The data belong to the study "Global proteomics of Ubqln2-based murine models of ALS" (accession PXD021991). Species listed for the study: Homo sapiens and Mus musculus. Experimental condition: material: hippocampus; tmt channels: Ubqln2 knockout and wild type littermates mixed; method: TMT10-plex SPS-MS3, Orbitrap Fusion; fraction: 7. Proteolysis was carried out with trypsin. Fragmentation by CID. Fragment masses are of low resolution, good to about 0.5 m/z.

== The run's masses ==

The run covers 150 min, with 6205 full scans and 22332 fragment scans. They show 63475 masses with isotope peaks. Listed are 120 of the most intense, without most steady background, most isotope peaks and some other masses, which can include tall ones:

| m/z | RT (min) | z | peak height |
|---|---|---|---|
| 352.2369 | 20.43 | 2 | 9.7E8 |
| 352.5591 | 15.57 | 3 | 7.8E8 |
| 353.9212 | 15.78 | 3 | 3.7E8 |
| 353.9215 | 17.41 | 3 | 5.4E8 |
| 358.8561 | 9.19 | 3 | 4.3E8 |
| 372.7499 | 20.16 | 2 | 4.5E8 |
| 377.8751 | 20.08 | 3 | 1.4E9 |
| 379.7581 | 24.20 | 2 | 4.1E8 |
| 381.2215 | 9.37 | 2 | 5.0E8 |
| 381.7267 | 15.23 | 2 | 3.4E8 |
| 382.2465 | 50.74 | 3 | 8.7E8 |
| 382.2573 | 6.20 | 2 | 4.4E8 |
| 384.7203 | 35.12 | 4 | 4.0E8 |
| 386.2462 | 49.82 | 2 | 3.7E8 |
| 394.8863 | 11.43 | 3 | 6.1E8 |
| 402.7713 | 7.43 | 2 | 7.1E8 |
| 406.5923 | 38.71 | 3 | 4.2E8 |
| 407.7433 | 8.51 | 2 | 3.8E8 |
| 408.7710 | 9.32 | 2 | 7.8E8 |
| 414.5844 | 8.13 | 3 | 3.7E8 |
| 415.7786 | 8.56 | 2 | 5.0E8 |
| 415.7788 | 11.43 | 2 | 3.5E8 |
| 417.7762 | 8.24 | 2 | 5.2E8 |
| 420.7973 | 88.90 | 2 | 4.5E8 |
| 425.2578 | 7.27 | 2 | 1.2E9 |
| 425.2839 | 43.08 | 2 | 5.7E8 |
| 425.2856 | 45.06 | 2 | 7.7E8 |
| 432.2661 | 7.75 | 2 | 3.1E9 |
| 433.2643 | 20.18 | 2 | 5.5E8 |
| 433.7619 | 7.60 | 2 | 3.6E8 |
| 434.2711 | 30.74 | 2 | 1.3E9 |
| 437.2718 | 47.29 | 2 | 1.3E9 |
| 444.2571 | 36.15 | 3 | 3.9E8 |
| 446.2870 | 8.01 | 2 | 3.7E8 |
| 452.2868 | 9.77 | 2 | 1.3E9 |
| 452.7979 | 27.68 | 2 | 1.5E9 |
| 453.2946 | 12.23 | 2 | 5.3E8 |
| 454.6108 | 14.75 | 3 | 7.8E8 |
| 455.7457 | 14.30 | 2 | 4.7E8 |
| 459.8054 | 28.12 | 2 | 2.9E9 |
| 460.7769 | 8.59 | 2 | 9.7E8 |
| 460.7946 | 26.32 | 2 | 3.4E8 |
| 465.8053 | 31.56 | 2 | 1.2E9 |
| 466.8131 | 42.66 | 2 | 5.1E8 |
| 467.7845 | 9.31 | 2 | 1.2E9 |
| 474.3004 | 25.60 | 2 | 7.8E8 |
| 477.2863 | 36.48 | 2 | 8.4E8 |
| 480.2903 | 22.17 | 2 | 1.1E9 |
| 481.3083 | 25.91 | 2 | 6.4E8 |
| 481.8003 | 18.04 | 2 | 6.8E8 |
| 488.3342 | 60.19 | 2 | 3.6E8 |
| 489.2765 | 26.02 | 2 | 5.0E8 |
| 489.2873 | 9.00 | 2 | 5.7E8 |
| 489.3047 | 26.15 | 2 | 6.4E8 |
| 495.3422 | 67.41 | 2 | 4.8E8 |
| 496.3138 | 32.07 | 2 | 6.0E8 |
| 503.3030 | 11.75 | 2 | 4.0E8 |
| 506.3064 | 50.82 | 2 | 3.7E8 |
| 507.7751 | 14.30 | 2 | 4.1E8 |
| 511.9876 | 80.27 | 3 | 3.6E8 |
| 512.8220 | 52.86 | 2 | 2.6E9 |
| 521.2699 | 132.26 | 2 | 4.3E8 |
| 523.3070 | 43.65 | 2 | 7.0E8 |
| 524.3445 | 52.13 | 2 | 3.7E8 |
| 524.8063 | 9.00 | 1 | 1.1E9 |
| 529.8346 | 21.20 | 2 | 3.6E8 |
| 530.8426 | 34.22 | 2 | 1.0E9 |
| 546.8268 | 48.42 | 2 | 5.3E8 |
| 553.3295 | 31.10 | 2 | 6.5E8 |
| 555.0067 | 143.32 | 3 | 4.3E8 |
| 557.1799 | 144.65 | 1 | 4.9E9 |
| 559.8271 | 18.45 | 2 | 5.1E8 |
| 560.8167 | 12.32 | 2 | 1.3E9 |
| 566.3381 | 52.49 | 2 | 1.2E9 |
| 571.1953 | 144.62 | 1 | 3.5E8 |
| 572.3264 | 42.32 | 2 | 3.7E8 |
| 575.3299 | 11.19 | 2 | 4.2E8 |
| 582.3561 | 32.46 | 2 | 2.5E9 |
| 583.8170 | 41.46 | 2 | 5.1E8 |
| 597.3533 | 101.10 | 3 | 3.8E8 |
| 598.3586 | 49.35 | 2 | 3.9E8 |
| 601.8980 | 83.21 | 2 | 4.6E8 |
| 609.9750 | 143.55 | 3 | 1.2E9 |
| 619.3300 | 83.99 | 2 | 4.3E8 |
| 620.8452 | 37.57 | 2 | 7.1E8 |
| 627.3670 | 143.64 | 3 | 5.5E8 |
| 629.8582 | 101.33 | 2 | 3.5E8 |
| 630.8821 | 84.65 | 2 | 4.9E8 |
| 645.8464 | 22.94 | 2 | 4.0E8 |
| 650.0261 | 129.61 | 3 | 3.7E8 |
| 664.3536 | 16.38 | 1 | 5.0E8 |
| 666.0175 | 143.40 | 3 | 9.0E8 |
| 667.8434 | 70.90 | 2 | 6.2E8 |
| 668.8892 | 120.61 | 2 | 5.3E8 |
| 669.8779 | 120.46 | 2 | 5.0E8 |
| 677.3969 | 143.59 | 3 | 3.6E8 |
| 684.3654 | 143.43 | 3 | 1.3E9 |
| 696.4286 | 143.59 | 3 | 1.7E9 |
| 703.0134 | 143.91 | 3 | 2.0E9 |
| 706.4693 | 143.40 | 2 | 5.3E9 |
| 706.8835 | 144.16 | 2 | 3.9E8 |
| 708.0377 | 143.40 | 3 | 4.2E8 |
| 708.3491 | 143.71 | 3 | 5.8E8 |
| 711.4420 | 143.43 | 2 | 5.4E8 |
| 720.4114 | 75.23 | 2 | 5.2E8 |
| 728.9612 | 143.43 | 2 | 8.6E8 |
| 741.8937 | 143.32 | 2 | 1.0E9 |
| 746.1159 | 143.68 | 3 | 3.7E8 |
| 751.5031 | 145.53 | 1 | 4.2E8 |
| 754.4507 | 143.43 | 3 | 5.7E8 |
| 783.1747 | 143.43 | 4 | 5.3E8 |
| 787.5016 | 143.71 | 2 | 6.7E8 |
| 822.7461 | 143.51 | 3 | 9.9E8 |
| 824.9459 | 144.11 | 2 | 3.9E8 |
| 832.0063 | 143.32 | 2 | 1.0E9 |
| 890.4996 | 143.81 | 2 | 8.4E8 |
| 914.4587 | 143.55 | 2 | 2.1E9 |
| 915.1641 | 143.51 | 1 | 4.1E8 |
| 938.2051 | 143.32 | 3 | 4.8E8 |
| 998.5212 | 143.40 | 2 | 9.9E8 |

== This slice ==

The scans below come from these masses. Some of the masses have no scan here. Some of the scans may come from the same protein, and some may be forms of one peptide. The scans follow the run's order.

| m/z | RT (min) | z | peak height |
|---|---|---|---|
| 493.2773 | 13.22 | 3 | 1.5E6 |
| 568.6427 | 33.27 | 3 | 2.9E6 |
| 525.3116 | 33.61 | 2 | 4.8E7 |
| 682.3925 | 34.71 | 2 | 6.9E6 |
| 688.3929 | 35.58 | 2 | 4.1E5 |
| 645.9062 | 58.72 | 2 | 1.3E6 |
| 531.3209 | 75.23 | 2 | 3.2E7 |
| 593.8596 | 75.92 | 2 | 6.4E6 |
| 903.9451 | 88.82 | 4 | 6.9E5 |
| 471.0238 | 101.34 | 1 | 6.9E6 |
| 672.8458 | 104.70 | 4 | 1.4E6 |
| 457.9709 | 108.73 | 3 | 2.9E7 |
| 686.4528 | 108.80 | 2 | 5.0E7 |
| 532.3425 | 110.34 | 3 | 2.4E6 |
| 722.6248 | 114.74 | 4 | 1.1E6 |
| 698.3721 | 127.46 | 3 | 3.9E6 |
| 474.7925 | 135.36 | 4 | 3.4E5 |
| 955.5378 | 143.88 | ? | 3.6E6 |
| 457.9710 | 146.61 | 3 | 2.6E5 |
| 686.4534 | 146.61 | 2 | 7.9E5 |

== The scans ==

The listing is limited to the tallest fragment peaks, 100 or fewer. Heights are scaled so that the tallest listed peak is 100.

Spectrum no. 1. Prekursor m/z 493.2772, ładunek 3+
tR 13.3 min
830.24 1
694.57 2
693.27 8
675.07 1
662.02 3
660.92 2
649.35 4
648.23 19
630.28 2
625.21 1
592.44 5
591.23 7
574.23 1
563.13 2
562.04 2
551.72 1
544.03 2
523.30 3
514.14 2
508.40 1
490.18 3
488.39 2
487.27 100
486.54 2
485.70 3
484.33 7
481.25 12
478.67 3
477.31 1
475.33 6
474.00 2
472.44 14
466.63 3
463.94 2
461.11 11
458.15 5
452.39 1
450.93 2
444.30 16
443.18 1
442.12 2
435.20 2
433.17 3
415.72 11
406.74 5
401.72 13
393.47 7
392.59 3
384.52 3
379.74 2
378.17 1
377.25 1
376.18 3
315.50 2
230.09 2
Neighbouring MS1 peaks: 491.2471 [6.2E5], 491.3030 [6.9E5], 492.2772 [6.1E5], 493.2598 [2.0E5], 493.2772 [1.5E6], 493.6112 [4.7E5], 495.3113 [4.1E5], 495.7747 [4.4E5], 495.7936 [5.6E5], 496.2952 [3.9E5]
Candidates, best first:
1. (tmt)-YAQTHGTGGK(tmt), 95%
Ions assigned:
- 487.27: precursor-18^3
- 648.23: y5
- 444.30: b6^2
- 415.72: b5^2
- 693.27: b4
- 591.23: y4
- 649.35: y5 13C
- 433.17: y2
- 376.18: y1
- 523.30: b8^2
- 490.18: y3
- 630.28: y5-18
- 377.25: y1 13C

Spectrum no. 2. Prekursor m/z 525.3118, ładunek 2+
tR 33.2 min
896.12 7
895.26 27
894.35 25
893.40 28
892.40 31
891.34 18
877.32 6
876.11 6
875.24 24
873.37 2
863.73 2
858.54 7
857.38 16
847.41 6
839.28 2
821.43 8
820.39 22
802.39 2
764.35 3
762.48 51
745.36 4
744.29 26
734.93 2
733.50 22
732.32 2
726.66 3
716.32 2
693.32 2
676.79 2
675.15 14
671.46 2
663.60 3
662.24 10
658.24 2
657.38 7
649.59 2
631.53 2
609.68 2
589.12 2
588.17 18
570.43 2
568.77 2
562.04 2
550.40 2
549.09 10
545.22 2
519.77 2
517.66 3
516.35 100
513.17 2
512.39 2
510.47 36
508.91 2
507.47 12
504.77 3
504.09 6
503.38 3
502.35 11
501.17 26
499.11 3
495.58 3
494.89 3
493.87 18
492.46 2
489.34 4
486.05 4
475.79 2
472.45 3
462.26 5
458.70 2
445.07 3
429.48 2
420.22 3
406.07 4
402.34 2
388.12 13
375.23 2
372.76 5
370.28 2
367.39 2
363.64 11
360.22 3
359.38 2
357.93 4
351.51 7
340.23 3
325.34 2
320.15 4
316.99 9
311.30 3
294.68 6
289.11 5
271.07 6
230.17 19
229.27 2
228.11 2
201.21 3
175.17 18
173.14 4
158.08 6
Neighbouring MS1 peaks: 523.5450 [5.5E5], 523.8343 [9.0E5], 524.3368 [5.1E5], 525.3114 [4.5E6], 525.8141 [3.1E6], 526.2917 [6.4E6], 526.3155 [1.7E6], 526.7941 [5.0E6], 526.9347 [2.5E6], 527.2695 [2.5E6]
Candidates, best first:
1. (tmt)-SALSSSLR, 99%
Ions assigned:
- 516.35: precursor-18^2
- 762.48: b6
- 744.29: b6-18
- 501.17: b3
- 875.24: b7
- 733.50: y7
- 175.17: y1
- 588.17: b4
- 857.38: b7-18
- 675.15: b5
- 388.12: b2
- 502.35: b3 13C
- 662.24: y6
- 549.09: y5
- 316.99: b1
- 858.54: b7-18 13C
- 271.07: y2-17
- 876.11: b7 13C
- 462.26: y4
- 289.11: a1
- 745.36: b6-18 13C
- 360.22: a2
- 445.07: y4-17
- 589.12: b4 13C

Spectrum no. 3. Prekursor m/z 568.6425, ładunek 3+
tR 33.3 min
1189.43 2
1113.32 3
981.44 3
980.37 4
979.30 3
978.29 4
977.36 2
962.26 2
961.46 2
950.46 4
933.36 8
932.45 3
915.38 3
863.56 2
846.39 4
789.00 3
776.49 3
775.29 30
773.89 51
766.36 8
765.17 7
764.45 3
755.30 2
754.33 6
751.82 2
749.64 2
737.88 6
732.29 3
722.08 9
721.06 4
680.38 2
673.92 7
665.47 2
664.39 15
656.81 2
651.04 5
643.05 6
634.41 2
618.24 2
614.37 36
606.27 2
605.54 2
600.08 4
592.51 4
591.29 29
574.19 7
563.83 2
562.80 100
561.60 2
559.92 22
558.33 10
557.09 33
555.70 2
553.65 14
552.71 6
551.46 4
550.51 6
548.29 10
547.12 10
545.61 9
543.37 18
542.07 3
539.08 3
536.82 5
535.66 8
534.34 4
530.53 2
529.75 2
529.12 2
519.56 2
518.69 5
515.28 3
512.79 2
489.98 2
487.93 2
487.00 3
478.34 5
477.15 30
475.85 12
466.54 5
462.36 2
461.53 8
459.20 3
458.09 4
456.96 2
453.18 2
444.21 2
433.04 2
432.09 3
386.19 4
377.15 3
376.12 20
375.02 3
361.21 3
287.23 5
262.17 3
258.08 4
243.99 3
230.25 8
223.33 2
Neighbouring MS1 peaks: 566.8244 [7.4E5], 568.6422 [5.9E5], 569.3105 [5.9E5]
Candidates, best first:
1. (tmt)-REFSGGSYNTK(tmt), 99%
Ions assigned:
- 562.80: precursor-18^3
- 614.37: b9^2
- 557.09: b8^2
- 477.15: y2
- 591.29: y3
- 376.12: y1
- 475.85: b7^2
- 754.33: y4
- 950.46: b7
- 386.19: b1
- 377.15: y1 13C
- 515.28: b2
- 1113.32: b8
- 1189.43: y9
- 755.30: y4 13C

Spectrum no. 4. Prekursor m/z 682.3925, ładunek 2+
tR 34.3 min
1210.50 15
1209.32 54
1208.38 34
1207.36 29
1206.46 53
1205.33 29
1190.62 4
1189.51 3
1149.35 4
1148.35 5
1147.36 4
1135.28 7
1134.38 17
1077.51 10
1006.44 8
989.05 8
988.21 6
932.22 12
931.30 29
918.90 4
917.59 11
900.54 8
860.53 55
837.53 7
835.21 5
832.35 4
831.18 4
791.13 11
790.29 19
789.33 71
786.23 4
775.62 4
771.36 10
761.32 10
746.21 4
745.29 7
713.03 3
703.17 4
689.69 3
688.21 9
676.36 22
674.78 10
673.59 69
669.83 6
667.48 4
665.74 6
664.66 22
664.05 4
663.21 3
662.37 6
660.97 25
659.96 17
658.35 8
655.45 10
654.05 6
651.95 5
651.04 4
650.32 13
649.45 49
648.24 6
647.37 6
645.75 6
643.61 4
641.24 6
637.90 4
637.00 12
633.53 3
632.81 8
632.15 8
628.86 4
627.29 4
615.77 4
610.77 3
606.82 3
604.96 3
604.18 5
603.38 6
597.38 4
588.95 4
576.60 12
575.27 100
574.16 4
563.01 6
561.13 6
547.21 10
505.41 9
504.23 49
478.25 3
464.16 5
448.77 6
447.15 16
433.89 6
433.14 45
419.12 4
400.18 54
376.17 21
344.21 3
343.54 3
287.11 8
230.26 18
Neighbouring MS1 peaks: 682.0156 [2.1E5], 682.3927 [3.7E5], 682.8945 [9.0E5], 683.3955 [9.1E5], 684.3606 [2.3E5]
Candidates, best first:
1. (tmt)-GC(cam)QTIAAGK(tmt), 99%
Ions assigned:
- 575.27: y4 or b3
- 789.33: y6 or b5
- 673.59: precursor-18^2
- 860.53: b6
- 504.23: y3
- 433.14: y2
- 931.30: b7
- 676.36: b4
- 376.17: y1
- 447.15: b2
- 932.22: b7 13C
- 917.59: y7
- 761.32: a5
- 771.36: b5-18 or y6-18
- 547.21: a3
- 1077.51: y8
- 505.41: y3 13C
- 688.21: y5
- 658.35: b4-18
- 287.11: b1
- 900.54: y7-17
- 419.12: a2

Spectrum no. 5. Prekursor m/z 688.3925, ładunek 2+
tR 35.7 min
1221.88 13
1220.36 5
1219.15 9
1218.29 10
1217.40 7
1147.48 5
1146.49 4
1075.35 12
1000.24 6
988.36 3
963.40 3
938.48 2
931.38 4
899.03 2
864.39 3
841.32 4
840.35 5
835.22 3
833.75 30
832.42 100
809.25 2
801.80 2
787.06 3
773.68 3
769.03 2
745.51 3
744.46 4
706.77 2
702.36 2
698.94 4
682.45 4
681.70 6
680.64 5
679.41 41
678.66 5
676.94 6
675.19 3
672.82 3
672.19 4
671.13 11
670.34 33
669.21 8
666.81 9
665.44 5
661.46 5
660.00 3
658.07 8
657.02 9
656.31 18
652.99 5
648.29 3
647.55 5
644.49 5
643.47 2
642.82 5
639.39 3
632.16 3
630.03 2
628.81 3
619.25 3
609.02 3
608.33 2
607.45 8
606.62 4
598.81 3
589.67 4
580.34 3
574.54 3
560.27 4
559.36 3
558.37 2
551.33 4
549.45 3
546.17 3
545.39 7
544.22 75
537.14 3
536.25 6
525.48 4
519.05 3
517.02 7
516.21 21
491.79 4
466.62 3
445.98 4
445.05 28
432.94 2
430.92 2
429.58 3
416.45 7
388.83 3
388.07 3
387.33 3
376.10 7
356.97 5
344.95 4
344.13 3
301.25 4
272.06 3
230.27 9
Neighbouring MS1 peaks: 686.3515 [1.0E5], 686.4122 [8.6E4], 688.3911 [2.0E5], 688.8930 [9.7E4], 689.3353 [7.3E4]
Candidates, best first:
1. (tmt)-ASGVPQAC(cam)K(tmt), 99%
Ions assigned:
- 832.42: y5
- 544.22: b4
- 679.41: precursor-18^2
- 445.05: b3
- 516.21: a4
- 1075.35: y8
- 545.39: b4 13C
- 376.10: y1
- 536.25: y2
- 840.35: b7
- 301.25: b1
- 445.98: b3 13C
- 931.38: y6
- 988.36: y7
- 388.07: b2

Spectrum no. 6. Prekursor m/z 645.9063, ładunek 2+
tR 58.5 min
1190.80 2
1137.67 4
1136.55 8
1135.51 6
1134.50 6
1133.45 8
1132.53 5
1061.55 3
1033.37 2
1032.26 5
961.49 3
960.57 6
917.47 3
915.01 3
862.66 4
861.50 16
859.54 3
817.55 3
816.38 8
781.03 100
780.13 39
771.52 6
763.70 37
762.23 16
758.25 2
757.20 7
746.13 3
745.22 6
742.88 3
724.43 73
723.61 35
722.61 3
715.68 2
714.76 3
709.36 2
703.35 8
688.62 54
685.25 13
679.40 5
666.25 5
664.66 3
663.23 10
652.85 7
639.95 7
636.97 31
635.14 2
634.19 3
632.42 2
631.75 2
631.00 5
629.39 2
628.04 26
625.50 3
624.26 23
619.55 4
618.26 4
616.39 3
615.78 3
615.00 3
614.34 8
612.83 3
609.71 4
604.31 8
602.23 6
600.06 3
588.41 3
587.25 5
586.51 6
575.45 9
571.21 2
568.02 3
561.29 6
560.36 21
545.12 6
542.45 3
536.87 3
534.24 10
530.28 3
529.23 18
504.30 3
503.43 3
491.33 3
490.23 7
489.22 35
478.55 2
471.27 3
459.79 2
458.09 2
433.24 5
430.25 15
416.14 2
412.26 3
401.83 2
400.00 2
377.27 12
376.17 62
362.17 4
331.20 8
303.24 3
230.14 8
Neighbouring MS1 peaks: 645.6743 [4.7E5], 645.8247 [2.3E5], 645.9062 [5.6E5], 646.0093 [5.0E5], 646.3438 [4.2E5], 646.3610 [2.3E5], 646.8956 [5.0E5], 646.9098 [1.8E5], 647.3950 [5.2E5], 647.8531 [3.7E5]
Candidates, best first:
1. (tmt)-TVVVETGK(tmt), 99%
Ions assigned:
- 376.17: y1
- 636.97: precursor-18^2
- 529.23: b3
- 861.50: y6
- 762.23: y5
- 430.25: b2
- 377.27: y1 13C
- 534.24: y3
- 663.23: y4
- 331.20: b1
- 960.57: y7
- 433.24: y2
- 862.66: y6 13C
- 530.28: b3 13C
- 412.26: b2-18
- 961.49: y7 13C
- 416.14: y2-17

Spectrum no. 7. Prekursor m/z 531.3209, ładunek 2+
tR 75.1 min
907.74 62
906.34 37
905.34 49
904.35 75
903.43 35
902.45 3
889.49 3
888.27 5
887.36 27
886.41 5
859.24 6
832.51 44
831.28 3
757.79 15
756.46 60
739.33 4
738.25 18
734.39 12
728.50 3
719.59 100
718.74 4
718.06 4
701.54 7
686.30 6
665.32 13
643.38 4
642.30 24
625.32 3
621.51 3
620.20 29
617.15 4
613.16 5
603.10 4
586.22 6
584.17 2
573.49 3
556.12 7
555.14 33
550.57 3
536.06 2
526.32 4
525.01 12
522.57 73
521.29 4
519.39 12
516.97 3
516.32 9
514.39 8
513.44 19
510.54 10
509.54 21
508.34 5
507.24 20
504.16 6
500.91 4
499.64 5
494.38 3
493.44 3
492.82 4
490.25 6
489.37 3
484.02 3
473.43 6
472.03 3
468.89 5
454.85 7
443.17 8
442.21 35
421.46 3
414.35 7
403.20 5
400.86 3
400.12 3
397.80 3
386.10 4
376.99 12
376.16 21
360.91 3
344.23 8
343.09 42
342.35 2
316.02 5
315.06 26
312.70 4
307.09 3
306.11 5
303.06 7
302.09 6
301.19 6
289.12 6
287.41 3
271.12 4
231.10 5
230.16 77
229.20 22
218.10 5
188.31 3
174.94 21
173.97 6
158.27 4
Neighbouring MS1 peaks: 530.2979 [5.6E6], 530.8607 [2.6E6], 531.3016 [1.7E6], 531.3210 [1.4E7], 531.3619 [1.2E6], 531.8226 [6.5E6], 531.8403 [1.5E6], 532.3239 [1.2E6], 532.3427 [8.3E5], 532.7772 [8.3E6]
Candidates, best first:
1. (tmt)-IVLSNMR, 95%
Ions assigned:
- 719.59: y6
- 522.57: precursor-18^2
- 756.46: b5
- 343.09: b1
- 442.21: b2
- 555.14: b3
- 620.20: y5
- 887.36: b6
- 315.06: a1
- 642.30: b4
- 174.94: y1
- 507.24: y4
- 738.25: b5-18
- 443.17: b2 13C
- 556.12: b3 13C
- 306.11: y2
- 888.27: b6 13C
- 508.34: y4 13C
- 643.38: b4 13C

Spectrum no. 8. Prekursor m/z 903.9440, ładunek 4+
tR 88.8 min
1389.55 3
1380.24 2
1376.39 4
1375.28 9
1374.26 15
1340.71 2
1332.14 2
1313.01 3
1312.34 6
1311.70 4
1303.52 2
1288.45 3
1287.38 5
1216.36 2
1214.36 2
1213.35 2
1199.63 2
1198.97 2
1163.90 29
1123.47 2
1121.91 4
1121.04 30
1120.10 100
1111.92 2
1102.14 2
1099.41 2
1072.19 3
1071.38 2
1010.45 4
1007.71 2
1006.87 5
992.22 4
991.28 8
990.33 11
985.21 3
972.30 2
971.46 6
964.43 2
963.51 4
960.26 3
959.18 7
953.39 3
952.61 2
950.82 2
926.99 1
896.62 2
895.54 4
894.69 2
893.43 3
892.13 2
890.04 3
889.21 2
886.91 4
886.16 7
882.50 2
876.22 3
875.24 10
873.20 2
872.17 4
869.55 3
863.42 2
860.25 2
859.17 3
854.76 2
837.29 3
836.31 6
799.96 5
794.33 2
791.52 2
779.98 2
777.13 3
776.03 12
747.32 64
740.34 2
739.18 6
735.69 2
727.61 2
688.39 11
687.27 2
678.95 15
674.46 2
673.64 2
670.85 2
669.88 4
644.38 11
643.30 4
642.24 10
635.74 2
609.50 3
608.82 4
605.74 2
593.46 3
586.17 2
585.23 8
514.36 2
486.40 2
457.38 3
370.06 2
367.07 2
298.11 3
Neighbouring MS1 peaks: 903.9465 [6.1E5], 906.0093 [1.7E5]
Candidates, best first:
1. (tmt)-QVQGPPPGPEASPEAQPAQGVMEHAGQGDC(cam)K(tmt), 99%
Ions assigned:
- 1120.10: y19^2
- 747.32: y19^3
- 1163.90: y20^2
- 1374.26: b12
- 776.03: y20^3
- 990.33: b8
- 644.38: b11^2
- 642.24: b4
- 875.24: y6-18 or y23^3
- 1375.28: b12 13C
- 991.28: b8 13C
- 585.23: b3
- 739.18: b5
- 971.46: y16^2
- 1287.38: b11
- 1006.87: y17^2
- 643.30: b4 13C
- 893.43: y6
- 1288.45: b11 13C
- 1216.36: b10
- 740.34: b5 13C
- 1071.38: y18^2
- 586.17: b3 13C

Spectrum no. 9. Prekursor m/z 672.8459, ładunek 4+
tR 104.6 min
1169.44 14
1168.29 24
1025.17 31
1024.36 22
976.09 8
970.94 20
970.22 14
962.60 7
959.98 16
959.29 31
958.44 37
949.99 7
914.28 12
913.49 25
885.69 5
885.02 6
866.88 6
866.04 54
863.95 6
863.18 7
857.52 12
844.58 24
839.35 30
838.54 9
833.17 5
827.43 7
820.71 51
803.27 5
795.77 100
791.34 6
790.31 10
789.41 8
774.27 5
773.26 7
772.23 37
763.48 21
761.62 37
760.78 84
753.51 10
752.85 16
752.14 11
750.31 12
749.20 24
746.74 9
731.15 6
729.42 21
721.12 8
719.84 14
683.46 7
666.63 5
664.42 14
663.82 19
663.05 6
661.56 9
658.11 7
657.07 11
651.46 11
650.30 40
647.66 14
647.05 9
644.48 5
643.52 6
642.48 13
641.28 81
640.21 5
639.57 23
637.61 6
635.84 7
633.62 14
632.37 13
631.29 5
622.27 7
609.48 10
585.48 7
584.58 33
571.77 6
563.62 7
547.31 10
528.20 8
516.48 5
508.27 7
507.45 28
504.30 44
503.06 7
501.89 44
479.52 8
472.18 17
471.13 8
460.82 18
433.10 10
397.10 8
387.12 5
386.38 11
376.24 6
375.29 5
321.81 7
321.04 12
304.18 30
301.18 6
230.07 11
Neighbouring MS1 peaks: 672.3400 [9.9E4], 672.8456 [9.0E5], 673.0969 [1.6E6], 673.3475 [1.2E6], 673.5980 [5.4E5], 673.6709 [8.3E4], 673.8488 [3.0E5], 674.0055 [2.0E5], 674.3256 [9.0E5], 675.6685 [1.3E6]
Candidates, best first:
1. (tmt)-EFGSVNGENK(tmt)PIWMHAEER, 99%
Ions assigned:
- 795.77: b17^3
- 760.78: b10^2
- 641.28: y5
- 866.04: b12^2
- 820.71: y11^2
- 504.30: y4
- 650.30: b4
- 772.23: y6
- 958.44: y7
- 584.58: y9^2
- 304.18: y2
- 913.49: y13^2
- 749.20: b5
- 763.48: y10^2
- 970.94: y14^2
- 632.37: b4-18
- 642.48: y5 13C
- 750.31: b5 13C
- 651.46: b4 13C
- 433.10: y3
- 609.48: y13^3
- 773.26: y6 13C
- 885.02: y12^2

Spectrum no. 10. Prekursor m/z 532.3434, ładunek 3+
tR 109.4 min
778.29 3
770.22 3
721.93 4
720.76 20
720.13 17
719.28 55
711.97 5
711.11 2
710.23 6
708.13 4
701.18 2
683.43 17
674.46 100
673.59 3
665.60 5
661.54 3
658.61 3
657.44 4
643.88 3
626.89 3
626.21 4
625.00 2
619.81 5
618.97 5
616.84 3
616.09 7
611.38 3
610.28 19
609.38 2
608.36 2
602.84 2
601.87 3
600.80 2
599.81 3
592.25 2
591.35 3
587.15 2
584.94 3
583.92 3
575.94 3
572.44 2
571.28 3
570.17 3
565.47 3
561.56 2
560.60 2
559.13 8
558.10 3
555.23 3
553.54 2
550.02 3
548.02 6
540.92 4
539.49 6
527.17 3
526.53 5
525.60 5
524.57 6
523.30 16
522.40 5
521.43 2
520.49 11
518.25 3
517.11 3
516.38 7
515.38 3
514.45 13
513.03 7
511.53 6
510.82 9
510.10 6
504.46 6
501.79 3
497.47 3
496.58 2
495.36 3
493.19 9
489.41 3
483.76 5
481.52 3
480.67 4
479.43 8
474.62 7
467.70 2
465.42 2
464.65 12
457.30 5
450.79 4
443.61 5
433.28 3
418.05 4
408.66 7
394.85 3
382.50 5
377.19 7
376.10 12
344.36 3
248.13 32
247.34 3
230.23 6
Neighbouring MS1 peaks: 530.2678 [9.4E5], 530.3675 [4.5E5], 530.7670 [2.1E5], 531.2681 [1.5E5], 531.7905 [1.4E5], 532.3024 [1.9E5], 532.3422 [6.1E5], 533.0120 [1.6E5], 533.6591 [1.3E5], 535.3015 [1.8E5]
Candidates, best first: no peptide assigned

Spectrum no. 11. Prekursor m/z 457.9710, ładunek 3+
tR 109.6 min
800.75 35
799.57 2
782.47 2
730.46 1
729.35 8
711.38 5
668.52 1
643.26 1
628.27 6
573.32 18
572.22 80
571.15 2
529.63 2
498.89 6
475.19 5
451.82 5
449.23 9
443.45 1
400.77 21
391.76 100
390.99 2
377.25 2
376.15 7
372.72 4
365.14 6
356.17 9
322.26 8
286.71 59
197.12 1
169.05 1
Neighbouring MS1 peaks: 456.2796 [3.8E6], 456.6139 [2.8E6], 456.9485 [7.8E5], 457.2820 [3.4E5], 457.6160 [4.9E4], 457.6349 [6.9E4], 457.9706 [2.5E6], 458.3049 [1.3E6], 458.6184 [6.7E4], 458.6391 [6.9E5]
Candidates, best first:
1. (tmt)-VSLVTAPVK(tmt), 99%
Ions assigned:
- 391.76: b6-18^2
- 572.22: y3
- 286.71: y3^2
- 400.77: b6^2
- 573.32: y3 13C
- 356.17: b5-18^2
- 449.23: b7^2
- 322.26: y4^2
- 729.35: b5
- 376.15: y1
- 365.14: b5^2
- 498.89: b8^2
- 628.27: b4
- 451.82: precursor-18^3
- 711.38: b5-18
- 475.19: y2
- 372.72: y5^2
- 377.25: y1 13C
- 730.46: b5 13C

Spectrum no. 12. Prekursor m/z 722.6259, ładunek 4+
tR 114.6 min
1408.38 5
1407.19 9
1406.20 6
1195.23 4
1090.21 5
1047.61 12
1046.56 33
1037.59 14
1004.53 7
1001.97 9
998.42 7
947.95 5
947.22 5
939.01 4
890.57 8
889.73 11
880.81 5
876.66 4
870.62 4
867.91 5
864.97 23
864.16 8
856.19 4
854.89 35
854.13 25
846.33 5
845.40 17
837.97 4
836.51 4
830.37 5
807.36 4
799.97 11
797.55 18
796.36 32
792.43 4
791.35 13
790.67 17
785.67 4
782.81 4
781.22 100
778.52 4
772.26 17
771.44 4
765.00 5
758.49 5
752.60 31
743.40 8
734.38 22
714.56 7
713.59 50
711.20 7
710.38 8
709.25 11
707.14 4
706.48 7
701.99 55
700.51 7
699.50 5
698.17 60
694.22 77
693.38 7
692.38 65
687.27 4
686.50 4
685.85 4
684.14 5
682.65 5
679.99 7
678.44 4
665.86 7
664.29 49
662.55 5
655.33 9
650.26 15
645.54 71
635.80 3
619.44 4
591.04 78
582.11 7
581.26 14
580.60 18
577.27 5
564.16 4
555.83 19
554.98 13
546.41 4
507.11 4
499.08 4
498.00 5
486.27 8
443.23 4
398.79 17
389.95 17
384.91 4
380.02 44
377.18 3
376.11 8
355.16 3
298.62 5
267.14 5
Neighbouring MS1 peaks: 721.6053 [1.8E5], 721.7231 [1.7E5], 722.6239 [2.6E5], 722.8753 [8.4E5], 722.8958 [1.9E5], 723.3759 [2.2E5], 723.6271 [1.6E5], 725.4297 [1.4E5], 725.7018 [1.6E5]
Candidates, best first:
1. (tmt)-HTQLSPTDAFGTIEFQGGGHSNK(tmt), 99%
Ions assigned:
- 781.22: y13^2
- 591.04: b9^2
- 645.54: y10^2
- 698.17: y18^3
- 701.99: y11^2
- 664.29: b10^2
- 854.89: y14^2
- 1046.56: y18^2
- 796.36: b5
- 752.60: y12^2
- 734.38: b12-18^2
- 797.55: b5 13C
- 845.40: y14-18^2
- 398.79: b5^2
- 581.26: y9^2
- 1037.59: y18-18^2
- 791.35: b13-18^2 or b13-17^2
- 799.97: b13^2
- 709.25: b4
- 889.73: y15^2
- 1001.97: b16^2
- 1090.21: y19^2
- 577.27: y3
- 778.52: b5-18
- 771.44: y5

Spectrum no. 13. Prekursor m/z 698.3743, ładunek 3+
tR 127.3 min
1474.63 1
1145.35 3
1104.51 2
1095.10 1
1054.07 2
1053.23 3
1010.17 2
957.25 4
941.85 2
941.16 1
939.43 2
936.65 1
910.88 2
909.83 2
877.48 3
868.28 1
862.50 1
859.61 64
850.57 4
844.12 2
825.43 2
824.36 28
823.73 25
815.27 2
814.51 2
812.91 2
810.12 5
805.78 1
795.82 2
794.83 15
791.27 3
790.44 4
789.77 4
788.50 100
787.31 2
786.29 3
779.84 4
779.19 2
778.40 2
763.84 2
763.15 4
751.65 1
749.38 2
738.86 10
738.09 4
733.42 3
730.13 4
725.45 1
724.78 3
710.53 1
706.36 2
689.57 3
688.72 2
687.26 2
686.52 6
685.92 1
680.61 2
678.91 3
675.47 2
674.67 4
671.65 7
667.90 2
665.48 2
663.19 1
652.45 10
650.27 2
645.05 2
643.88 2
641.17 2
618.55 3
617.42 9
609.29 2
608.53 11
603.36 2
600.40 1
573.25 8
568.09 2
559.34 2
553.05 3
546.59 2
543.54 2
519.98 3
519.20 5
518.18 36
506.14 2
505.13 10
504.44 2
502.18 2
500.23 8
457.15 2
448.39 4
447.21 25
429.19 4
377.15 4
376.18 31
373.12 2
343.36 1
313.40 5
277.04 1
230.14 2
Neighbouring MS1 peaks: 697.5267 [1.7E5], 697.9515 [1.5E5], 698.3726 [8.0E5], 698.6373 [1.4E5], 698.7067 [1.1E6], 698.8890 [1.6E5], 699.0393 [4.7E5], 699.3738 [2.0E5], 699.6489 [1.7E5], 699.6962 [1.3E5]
Candidates, best first:
1. (tmt)-SASATYFFEDQVAAK(tmt), 90%
Ions assigned:
- 788.50: b12^2
- 859.61: b14^2
- 518.18: y3
- 376.18: y1
- 824.36: b13^2
- 447.21: y2
- 608.53: b9-18^2
- 738.86: b11^2
- 617.42: y4 or b9^2
- 500.23: y3-18
- 519.20: y3 13C
- 429.19: y2-18
- 377.15: y1 13C
- 674.67: b10^2
- 957.25: b7
- 448.39: y2 13C

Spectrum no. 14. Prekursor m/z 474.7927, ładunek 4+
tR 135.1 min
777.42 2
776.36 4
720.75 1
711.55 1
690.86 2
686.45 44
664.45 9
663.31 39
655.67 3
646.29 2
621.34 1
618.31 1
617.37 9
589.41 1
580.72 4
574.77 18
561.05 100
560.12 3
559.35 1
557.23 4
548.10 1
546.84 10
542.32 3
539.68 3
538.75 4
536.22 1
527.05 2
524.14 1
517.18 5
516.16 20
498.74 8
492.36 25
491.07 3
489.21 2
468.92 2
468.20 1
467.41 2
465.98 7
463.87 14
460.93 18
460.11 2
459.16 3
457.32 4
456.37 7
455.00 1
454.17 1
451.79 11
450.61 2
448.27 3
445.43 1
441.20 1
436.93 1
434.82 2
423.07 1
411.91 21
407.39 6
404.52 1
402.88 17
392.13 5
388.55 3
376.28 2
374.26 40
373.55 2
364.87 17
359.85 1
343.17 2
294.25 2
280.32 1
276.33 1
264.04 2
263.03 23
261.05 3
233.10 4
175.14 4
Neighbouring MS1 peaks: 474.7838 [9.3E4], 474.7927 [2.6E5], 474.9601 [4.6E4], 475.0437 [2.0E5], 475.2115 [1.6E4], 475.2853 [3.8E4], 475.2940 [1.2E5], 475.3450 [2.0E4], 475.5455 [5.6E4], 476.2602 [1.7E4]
Candidates, best first:
1. (tmt)-K(tmt)PEIGHIFLLDR, 99%
Ions assigned:
- 561.05: b6^2
- 374.26: b6^3
- 663.31: y5
- 492.36: b5^2
- 411.91: b7^3
- 516.16: y4
- 460.93: b8^3
- 574.77: b11^3
- 402.88: y3
- 463.87: b4^2
- 664.45: y5 13C
- 617.37: b7^2
- 498.74: b9^3
- 517.18: y4 13C
- 776.36: y6
- 175.14: y1
- 542.32: y9^2
- 388.55: y6^2
- 690.86: b8^2
- 777.42: y6 13C

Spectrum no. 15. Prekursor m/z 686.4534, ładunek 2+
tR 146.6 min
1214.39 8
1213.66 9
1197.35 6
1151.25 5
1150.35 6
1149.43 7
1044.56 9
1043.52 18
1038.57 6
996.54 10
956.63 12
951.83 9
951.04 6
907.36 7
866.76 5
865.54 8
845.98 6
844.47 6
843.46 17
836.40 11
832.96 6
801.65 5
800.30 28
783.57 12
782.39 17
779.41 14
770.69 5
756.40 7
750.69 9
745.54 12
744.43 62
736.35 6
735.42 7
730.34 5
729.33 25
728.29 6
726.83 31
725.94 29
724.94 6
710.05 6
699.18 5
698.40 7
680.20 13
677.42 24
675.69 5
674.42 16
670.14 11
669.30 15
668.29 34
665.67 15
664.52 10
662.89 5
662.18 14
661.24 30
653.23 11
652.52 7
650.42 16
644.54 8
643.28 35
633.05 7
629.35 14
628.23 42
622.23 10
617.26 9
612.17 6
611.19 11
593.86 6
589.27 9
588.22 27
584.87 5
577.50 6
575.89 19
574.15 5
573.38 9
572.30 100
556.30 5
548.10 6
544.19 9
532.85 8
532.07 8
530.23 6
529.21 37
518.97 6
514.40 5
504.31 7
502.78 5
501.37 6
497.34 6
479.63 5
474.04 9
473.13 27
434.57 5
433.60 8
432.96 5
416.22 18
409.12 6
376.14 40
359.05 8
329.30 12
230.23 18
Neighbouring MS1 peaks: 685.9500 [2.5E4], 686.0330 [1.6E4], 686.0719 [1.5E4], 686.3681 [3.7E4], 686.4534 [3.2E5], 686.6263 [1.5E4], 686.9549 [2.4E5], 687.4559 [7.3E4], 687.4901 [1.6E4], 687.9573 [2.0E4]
Same neutral mass as scan 11, in a different charge state, but 37 min later. Recurring here: scan 11's b4, b5, y1 and y3.
Candidates, best first:
1. (tmt)-VSLVTAPVK(tmt), 99%
Ions assigned:
- 572.30: y3
- 744.43: y5
- 628.23: b4
- 376.14: y1
- 529.21: b3
- 643.28: y4
- 800.30: b6
- 729.33: b5
- 677.42: precursor-18^2
- 1043.52: y8
- 416.22: b2
- 843.46: y6
- 782.39: b6-18
- 629.35: b4 13C
- 956.63: y7
- 745.54: y5 13C
- 996.54: b8
- 573.38: y3 13C
- 1044.56: y8 13C
- 359.05: y1-17
- 530.23: b3 13C
- 501.37: a3
- 844.47: y6 13C
- 730.34: b5 13C

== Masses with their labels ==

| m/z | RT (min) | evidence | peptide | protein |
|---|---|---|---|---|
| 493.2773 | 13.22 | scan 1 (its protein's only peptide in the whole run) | (tmt)-YAQTHGTGGK(tmt) | Mtr (rests on one peptide) |
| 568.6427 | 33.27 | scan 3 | (tmt)-REFSGGSYNTK(tmt) | Cdc42bpa |
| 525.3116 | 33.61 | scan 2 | (tmt)-SALSSSLR | Iqsec1 |
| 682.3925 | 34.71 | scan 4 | (tmt)-GC(cam)QTIAAGK(tmt) | Cdc42bpa |
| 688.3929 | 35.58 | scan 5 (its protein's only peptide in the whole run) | (tmt)-ASGVPQAC(cam)K(tmt) | Ifitm10 (rests on one peptide) |
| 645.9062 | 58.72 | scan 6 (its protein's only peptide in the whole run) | (tmt)-TVVVETGK(tmt) | Tox4 (rests on one peptide) |
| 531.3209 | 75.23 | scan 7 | (tmt)-IVLSNMR | Iqsec1 |
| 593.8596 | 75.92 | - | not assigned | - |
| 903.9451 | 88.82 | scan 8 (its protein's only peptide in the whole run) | (tmt)-QVQGPPPGPEASPEAQPAQGVMEHAGQGDC(cam)K(tmt) | Hlcs (rests on one peptide) |
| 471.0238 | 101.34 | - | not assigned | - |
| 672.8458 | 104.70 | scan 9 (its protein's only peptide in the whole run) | (tmt)-EFGSVNGENK(tmt)PIWMHAEER | Klc2 (rests on one peptide) |
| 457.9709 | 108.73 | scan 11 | (tmt)-VSLVTAPVK(tmt) | Rtn1 |
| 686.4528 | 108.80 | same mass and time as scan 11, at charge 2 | (tmt)-VSLVTAPVK(tmt) | Rtn1 |
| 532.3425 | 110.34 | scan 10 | not assigned | - |
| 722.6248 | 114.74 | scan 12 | (tmt)-HTQLSPTDAFGTIEFQGGGHSNK(tmt) | Trpm3 |
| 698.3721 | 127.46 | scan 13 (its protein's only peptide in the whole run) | (tmt)-SASATYFFEDQVAAK(tmt) | Pla2g7 (rests on one peptide) |
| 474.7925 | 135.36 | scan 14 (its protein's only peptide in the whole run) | (tmt)-K(tmt)PEIGHIFLLDR | Vps33b (rests on one peptide) |
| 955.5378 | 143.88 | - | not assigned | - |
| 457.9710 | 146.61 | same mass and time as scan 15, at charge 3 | (tmt)-VSLVTAPVK(tmt) | Rtn1 |
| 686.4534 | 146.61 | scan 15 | (tmt)-VSLVTAPVK(tmt) | Rtn1 |

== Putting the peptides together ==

- Scans 2 and 7: 2 peptides of IQ motif and SEC7 domain-containing protein 1 (Iqsec1, Q8R0S2). These scans cover residues 169-175 and 918-925 of its 961 residues.
- Scans 3 and 4: 2 peptides of Serine/threonine-protein kinase MRCK alpha (Cdc42bpa, Q3UU96). These scans cover residues 1300-1308 and 1635-1645 of its 1719 residues.